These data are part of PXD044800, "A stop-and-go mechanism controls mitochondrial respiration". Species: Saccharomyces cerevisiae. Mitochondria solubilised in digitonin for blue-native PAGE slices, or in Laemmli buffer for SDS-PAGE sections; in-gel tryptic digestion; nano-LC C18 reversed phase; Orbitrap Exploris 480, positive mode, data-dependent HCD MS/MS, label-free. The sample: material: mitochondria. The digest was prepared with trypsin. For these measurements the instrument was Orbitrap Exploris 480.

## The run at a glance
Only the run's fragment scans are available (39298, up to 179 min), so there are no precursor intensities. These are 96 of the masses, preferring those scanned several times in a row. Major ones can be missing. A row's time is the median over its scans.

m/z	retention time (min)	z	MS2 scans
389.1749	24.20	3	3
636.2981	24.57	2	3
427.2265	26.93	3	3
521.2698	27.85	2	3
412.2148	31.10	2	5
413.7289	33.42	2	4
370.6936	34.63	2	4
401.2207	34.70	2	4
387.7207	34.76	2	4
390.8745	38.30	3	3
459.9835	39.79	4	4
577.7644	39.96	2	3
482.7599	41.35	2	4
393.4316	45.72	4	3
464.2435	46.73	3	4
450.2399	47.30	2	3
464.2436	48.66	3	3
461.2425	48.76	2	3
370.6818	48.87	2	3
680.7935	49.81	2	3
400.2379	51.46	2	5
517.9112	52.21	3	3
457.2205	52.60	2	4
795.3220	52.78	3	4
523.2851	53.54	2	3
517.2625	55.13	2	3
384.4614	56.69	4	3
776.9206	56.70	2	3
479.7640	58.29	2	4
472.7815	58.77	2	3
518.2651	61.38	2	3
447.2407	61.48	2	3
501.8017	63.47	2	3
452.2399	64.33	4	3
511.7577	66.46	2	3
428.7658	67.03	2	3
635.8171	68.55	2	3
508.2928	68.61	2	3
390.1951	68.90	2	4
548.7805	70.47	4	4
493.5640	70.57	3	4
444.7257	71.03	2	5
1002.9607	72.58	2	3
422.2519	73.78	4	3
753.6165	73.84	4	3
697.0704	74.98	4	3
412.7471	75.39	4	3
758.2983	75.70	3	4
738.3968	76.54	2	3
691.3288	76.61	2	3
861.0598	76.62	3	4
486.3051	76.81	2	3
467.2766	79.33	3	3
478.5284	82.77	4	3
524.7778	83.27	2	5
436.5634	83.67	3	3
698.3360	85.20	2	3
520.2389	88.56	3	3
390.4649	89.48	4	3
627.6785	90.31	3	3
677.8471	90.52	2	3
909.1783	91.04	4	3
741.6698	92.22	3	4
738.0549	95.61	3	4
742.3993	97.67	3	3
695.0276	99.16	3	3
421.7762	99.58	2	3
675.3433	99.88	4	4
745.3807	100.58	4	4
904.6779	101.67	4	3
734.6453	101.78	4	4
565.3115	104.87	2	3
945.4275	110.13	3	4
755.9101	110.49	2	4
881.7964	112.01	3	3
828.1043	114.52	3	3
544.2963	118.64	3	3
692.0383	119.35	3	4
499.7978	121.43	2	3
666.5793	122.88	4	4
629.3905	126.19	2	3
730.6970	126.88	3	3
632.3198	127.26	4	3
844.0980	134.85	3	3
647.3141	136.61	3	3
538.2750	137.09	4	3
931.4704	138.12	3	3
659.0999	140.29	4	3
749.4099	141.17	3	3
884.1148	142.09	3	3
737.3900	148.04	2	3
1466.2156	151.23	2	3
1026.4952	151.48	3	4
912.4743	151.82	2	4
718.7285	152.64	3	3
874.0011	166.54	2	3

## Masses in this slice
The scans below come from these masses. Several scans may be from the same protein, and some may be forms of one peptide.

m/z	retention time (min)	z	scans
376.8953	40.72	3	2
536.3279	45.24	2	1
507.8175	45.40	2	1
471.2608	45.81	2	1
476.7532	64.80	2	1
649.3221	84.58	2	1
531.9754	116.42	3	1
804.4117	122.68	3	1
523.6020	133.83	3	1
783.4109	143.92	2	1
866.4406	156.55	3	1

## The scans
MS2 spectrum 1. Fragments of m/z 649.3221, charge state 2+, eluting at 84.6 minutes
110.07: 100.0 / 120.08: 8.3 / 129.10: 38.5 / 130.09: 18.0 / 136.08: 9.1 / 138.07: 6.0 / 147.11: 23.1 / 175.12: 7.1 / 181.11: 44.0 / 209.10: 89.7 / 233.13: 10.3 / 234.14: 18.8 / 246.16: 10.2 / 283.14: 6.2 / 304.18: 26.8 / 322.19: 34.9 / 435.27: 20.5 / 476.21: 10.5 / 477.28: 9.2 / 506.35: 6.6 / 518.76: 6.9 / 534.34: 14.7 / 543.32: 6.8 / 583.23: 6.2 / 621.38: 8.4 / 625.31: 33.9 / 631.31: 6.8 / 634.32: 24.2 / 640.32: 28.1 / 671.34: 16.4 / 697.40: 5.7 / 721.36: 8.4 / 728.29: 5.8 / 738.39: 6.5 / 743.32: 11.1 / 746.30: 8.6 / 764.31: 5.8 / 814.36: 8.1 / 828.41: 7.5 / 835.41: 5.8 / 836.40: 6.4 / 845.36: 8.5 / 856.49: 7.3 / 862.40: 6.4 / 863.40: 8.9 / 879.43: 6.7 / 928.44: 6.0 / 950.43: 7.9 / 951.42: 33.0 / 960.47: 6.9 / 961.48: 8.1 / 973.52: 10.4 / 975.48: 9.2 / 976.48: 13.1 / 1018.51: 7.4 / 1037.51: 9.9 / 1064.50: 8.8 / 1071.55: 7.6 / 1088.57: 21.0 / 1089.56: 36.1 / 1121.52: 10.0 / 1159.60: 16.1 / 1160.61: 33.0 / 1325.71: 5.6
Peak labels:
147.11	y1
234.14	y2
764.31	y6
1089.56	y9
209.10	b2
322.19	b3
435.27	b4
534.34	b5
697.40	b6
836.40	b7
951.42	b8
476.21	b8^2
1064.50	b9
129.10	y1-H2O
130.09	y1-NH3
583.23	y5-H2O
746.30	y6-H2O
845.36	y7-H2O
1071.55	y9-H2O
304.18	b3-H2O
181.11	a2
506.35	a5
640.32	prec-H2O^2
110.07	imm(H)
136.08	imm(Y)
Best hit: HALIVYDDLSK plus an aluminium ion in place of three protons (+23.958 Da), site not determined, 90%

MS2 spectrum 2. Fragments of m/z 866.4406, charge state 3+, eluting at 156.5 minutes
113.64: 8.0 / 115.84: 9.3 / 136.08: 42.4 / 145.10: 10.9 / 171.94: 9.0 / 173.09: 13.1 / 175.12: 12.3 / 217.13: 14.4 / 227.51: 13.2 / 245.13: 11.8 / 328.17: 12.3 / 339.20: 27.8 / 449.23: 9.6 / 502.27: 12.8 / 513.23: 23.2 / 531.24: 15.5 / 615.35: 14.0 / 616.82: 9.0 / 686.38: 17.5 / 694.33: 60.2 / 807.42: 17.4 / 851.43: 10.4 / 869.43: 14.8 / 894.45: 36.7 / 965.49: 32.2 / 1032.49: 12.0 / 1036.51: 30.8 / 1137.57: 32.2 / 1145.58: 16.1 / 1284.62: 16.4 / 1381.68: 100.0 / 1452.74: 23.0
Peak labels:
175.12	y1
694.33	y5
807.42	y6
894.45	y7
965.49	y8
1036.51	y9
1137.57	y10
1284.62	y11
1381.68	y12
1452.74	y13
173.09	b2
531.24	b6
869.43	b9
1032.49	b10
1145.58	b11
513.23	b6-H2O
851.43	b9-H2O
145.10	a2
217.13	internal-PF-CO
245.13	internal-PF
339.20	internal-PLQ
502.27	internal-PLQY
686.38	internal-PLQYLA
136.08	imm(Y)
Best hit: TASEAAPLQYLAPFTAASIGEWFR, 99%

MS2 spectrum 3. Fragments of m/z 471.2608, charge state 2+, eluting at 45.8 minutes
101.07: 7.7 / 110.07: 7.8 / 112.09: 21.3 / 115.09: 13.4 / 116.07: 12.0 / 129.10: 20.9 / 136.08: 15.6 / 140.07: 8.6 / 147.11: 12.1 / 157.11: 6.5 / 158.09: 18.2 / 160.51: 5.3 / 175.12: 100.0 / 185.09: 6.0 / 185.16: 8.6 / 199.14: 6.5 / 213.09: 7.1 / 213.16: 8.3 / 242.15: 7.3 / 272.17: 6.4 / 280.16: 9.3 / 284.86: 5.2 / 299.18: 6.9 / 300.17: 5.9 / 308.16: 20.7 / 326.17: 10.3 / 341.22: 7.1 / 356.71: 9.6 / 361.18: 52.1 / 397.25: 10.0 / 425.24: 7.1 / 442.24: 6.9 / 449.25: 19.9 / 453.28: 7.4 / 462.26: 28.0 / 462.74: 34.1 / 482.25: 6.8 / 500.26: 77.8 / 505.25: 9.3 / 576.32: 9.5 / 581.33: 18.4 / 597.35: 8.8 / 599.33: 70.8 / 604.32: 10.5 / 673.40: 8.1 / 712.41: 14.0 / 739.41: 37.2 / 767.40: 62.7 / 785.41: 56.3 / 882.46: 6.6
Peak labels:
175.12	y1
361.18	y3
213.09	b2
326.17	b3
425.24	b4
581.33	b5
767.40	b7
157.11	y1-H2O
158.09	y1-NH3
500.26	y4-NH3
599.33	y5-NH3
300.17	y5-NH3^2
712.41	y6-NH3
356.71	y6-NH3^2
308.16	b3-H2O
185.09	a2
397.25	a4
739.41	a7
462.26	prec-H2O^2
185.16	internal-LV-CO
213.16	internal-LV
101.07	imm(Q)
112.09	imm(R-NH3)
Best hit: [Gln->pyro-Glu]-QTLVRGER, 95%

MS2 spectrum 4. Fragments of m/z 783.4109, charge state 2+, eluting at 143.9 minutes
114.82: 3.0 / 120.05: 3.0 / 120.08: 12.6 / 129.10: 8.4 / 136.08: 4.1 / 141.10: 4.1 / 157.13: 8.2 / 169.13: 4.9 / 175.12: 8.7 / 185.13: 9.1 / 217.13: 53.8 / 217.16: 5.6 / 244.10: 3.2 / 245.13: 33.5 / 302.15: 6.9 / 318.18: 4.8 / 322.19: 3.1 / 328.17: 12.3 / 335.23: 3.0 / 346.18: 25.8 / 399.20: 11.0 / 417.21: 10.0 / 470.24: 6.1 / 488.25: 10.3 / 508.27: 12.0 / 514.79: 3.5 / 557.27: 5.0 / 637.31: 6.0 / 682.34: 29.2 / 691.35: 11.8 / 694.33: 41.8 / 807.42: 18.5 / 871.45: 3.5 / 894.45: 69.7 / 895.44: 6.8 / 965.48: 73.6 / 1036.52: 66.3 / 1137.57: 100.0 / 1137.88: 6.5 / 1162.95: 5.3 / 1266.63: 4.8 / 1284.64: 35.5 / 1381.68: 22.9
Compared with scan 2, the neutral mass is about 1031.49 Da lighter. The peaks in common include that scan's y5, y6, y7, y8, y9, y10, y11 and y12.
Peak labels:
175.12	y1
322.19	y2
508.27	y3
637.31	y4
694.33	y5
807.42	y6
894.45	y7
965.48	y8
1036.52	y9
1137.57	y10
1284.64	y11
1381.68	y12
691.35	y12^2
185.13	b2
1266.63	y11-H2O
682.34	y12-H2O^2
157.13	a2
217.13	internal-PF-CO
245.13	internal-PF
328.17	internal-PFT-H2O
346.18	internal-PFT
417.21	internal-APFT
488.25	internal-PFTAA
120.08	imm(F)
Best hit: LAPFTAASIGEWFR, 99%

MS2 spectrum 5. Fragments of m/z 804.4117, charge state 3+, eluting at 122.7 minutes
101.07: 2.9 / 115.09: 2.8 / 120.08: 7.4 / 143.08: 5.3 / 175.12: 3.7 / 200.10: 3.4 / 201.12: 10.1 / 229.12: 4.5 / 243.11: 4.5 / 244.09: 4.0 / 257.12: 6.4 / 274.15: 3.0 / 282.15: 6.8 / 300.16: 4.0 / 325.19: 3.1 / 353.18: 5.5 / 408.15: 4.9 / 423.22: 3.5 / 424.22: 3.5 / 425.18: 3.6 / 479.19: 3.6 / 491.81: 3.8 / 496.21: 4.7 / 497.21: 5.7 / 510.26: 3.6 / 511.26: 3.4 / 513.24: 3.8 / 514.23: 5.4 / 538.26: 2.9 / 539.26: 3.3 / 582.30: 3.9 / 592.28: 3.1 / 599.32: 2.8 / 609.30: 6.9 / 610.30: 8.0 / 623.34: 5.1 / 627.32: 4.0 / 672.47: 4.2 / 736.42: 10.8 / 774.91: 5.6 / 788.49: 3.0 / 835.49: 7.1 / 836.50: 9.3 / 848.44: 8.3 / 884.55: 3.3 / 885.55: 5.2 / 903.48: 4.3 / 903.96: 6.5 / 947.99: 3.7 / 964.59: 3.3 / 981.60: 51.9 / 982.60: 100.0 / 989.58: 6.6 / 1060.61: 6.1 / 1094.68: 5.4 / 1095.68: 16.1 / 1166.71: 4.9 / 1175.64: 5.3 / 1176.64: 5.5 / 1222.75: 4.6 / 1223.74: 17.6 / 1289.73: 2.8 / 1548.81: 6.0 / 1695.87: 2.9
Peak labels:
175.12	y1
989.58	y8
1060.61	y9
1175.64	y10
229.12	b2
300.16	b3
282.15	b3-H2O
353.18	b4-H2O
201.12	a2
101.07	imm(Q)
120.08	imm(F)
1176.64	y10 iso1
Best hit: EVAAFAQFGSDLDASTK[Carbamidomethyl]QTLVR, 35%

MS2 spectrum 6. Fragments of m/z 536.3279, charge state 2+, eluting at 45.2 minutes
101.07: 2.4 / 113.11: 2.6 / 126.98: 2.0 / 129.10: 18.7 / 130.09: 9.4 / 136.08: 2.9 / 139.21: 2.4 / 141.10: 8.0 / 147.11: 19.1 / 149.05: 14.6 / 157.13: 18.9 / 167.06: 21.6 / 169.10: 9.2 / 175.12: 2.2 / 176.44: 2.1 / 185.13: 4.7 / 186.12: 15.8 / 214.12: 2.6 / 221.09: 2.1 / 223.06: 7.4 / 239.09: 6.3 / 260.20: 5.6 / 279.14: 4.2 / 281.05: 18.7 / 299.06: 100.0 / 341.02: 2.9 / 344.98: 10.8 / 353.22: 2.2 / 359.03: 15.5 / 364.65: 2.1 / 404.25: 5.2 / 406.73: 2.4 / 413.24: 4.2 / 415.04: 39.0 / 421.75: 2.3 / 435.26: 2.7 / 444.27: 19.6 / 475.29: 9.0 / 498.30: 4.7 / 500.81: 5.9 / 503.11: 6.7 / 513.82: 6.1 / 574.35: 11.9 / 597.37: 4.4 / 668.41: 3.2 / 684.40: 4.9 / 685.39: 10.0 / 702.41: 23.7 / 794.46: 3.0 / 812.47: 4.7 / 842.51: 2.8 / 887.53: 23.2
Peak labels:
147.11	y1
260.20	y2
404.25	y4
475.29	y5
574.35	y6
702.41	y7
887.53	y8
444.27	y8^2
500.81	y9^2
185.13	b2
498.30	b4
597.37	b5
668.41	b6
812.47	b8
406.73	b8^2
129.10	y1-H2O
130.09	y1-NH3
684.40	y7-H2O
685.39	y7-NH3
435.26	y8-H2O^2
353.22	b3-NH3
157.13	a2
101.07	imm(Q)
Best hit: ALK[Carbamidomethyl]QVAGSLK, 90%

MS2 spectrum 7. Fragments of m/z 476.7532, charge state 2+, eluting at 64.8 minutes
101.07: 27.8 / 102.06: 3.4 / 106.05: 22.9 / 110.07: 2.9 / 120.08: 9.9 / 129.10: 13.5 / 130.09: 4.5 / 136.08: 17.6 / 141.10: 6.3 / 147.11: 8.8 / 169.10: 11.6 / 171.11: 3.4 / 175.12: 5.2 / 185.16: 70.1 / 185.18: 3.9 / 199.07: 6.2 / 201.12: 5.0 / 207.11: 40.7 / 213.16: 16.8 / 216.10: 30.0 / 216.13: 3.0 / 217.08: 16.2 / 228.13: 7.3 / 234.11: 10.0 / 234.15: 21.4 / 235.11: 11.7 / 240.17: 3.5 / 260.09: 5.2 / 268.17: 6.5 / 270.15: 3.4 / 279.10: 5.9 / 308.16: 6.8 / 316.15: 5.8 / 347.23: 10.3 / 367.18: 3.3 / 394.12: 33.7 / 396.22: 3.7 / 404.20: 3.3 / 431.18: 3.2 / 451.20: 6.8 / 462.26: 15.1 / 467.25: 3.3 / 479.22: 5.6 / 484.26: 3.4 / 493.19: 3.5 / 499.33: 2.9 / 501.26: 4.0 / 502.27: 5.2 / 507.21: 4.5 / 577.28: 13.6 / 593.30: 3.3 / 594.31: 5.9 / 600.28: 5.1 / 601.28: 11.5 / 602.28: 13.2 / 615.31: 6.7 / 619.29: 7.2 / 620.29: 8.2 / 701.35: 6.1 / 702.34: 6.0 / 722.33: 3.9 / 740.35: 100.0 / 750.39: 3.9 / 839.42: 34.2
Peak labels:
147.11	y1
234.15	y2
347.23	y3
462.26	y4
577.28	y5
740.35	y6
839.42	y7
213.16	b2
129.10	y1-H2O
130.09	y1-NH3
216.13	y2-H2O
722.33	y6-H2O
701.35	b6-H2O
185.16	a2
201.12	internal-LS
279.10	internal-YD
316.15	internal-DLS
394.12	internal-YDD
431.18	internal-DDLS
493.19	internal-VYDD
507.21	internal-YDDL
136.08	imm(Y)
Best hit: IVYDDLSK, 99%

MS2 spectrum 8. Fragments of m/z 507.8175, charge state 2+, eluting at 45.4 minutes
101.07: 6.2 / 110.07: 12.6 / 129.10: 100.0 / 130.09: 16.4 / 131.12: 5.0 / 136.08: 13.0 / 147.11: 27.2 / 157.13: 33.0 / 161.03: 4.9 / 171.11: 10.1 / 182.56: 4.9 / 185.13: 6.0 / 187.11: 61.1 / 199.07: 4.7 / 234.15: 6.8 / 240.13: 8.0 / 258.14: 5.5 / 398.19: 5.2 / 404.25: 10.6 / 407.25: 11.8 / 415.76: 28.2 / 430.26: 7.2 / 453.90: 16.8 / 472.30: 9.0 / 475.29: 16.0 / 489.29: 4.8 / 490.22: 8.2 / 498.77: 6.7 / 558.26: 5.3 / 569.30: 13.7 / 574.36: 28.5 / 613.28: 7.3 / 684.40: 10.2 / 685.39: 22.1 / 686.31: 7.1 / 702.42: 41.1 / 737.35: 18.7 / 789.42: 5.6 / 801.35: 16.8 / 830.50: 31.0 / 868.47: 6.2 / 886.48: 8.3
Relative to scan 6, this peptide measures about 57.02 Da lighter. Shared peaks include scan 6's b2, y1, y4, y5, y6 and y7. Moved by the same mass, divided by the ion's charge: scan 6's y8 to 830.50, y8^2 to 415.76, y9^2 to 472.30.
Peak labels:
147.11	y1
404.25	y4
475.29	y5
574.36	y6
702.42	y7
830.50	y8
415.76	y8^2
472.30	y9^2
185.13	b2
129.10	y1-H2O
130.09	y1-NH3
684.40	y7-H2O
685.39	y7-NH3
407.25	y8-NH3^2
157.13	a2
171.11	internal-VA
240.13	internal-GSL-H2O
258.14	internal-GSL
101.07	imm(Q)
Best hit: ALKQVAGSLK, 99%

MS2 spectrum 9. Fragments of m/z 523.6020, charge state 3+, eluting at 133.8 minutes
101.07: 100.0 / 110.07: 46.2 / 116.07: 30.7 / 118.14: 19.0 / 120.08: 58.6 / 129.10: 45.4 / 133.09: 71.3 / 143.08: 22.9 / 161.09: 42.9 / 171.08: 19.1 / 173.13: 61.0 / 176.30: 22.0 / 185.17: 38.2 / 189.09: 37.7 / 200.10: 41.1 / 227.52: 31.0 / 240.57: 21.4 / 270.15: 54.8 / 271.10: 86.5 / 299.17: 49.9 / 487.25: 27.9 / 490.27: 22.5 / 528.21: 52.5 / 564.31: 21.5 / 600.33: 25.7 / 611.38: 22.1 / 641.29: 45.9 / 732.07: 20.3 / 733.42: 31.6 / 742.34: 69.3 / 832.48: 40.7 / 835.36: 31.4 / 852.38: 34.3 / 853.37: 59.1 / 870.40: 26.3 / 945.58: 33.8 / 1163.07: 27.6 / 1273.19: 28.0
Peak labels:
271.10	y2
528.21	y4
641.29	y5
742.34	y6
870.40	y7
189.09	b2
487.25	b5
600.33	b6
853.37	y7-NH3
171.08	b2-H2O
270.15	b3-H2O
161.09	a2
200.10	internal-AQ
299.17	internal-VAQ
101.07	imm(Q)
110.07	imm(H)
Best hit: STVAQLVQTLEQHD, 99%

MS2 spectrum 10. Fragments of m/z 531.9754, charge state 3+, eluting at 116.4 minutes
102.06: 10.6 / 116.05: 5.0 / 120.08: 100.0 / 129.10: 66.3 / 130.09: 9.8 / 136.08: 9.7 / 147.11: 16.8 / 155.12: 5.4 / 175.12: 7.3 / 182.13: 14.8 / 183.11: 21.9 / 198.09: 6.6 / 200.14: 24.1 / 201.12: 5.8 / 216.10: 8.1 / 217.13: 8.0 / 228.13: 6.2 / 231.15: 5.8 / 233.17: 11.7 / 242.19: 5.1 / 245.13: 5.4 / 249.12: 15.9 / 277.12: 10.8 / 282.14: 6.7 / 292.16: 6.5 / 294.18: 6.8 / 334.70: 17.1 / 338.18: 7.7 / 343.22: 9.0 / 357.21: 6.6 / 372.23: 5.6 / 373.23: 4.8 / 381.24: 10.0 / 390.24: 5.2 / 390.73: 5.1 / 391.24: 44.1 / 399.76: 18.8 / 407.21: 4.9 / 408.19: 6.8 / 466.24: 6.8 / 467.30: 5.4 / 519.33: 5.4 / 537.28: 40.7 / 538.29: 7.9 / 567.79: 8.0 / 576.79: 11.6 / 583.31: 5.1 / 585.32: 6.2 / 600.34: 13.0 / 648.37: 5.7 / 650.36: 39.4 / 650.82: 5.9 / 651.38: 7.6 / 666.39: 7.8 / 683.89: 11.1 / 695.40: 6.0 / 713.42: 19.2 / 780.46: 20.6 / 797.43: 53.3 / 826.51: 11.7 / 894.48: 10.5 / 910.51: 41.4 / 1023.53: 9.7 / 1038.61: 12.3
Peak labels:
175.12	y1
338.18	y2
466.24	y3
537.28	y4
650.36	y5
797.43	y6
910.51	y7
1038.61	y8
648.37	y11^2
683.89	y12^2
228.13	b2
282.14	b3-NH3
666.39	b7-H2O
780.46	b8-NH3
390.24	b8-H2O^2
200.14	a2
183.11	internal-SL-H2O
198.09	internal-AGS-H2O
201.12	internal-SL
216.10	internal-AGS
242.19	internal-LK
120.08	imm(F)
136.08	imm(Y)
Best hit: QVAGSLKLFLAQYR, 99%
Further peaks fit a co-eluting peptide: KDKIDLLFEENNFKPFK (4+, m/z 532.04): y1 147.11, y2 294.18, y3 391.24, y4 519.33, b5 600.34, b6 713.42, y7 894.48, y8 1023.53

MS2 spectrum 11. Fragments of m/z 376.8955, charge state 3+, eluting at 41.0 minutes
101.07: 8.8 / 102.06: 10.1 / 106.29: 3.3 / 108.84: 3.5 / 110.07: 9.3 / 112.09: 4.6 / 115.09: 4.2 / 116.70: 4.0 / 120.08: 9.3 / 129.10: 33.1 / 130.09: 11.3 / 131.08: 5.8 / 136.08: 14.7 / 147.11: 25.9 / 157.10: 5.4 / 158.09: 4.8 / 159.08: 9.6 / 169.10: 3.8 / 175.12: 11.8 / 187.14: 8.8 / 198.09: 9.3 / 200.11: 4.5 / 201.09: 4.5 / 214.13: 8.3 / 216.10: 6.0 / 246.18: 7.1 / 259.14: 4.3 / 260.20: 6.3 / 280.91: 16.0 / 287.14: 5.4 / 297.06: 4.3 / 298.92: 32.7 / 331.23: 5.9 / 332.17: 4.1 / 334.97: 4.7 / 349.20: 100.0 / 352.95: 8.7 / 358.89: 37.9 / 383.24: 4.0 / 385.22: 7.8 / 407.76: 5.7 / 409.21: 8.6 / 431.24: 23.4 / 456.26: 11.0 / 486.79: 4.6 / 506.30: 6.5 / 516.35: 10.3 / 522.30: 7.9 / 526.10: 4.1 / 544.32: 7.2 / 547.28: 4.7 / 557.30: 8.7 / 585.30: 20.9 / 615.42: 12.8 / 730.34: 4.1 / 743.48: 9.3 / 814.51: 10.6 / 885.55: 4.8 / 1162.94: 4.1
Peak labels:
147.11	y1
260.20	y2
331.23	y3
516.35	y4
615.42	y5
743.48	y6
814.51	y7
407.76	y7^2
885.55	y8
486.79	y9^2
157.10	b2
130.09	y1-NH3
506.30	y10-H2O^2
129.10	a2
198.09	internal-GSA-H2O
216.10	internal-GSA
287.14	internal-GSAA
101.07	imm(Q)
Best hit: VGSAAQVK[Carbamidomethyl]ALK, 90%

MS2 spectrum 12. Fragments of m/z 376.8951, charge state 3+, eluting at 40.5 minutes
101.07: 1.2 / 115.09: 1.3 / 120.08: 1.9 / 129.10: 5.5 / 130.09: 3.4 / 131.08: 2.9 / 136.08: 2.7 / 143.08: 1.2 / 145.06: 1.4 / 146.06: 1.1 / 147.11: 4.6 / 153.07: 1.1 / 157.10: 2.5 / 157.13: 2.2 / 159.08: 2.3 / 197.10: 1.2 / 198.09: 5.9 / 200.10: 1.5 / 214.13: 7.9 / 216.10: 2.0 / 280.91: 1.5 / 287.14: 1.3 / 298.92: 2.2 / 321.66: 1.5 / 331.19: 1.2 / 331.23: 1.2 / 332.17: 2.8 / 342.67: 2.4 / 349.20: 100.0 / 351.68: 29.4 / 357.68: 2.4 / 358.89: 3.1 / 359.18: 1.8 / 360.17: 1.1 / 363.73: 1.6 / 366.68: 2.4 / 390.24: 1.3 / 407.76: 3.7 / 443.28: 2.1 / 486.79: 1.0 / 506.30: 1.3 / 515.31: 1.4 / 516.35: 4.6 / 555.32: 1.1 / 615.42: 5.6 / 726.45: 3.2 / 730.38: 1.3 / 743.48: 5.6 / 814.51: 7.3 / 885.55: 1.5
Same precursor as scan 11. Shared peaks include that scan's y3, y4, y5, y6, y7, y7^2, y8 and y9^2.
Peak labels:
147.11	y1
331.23	y3
516.35	y4
615.42	y5
743.48	y6
814.51	y7
407.76	y7^2
885.55	y8
443.28	y8^2
486.79	y9^2
515.31	y10^2
157.10	b2
130.09	y1-NH3
726.45	y6-NH3
363.73	y6-NH3^2
506.30	y10-H2O^2
129.10	a2
198.09	internal-GSA-H2O
216.10	internal-GSA
287.14	internal-GSAA
101.07	imm(Q)
Best hit: VGSAAQVK[Carbamidomethyl]ALK, 90%

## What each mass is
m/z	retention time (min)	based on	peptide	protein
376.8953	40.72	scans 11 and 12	VGSAAQVK[Carbamidomethyl]ALK	ATP1
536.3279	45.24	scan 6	ALK[Carbamidomethyl]QVAGSLK	ATP1
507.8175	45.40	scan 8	ALKQVAGSLK	ATP1
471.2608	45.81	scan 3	[Gln->pyro-Glu]-QTLVRGER	ATP1
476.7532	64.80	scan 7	IVYDDLSK	ATP1
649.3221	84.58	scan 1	HALIVYDDLSK + an aluminium ion in place of three protons (+23.958 Da) (site open)	ATP1
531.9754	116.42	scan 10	QVAGSLKLFLAQYR	ATP1
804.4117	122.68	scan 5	EVAAFAQFGSDLDASTK[Carbamidomethyl]QTLVR (only a guess)	ATP1, if the peptide is right
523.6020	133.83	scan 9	STVAQLVQTLEQHD	ATP1
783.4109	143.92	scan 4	LAPFTAASIGEWFR	ATP1
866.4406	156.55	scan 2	TASEAAPLQYLAPFTAASIGEWFR	ATP1

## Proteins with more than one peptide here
- Scans 1, 2, 3, 4, 6, 7, 8, 9, 10, 11 and 12: 9 peptides of ATP synthase subunit alpha, mitochondrial (ATP1, P07251). These scans cover residues 248-261, 272-295, 300-310, 411-435 and 453-460 of its 545 residues. Scan 5 may belong here too.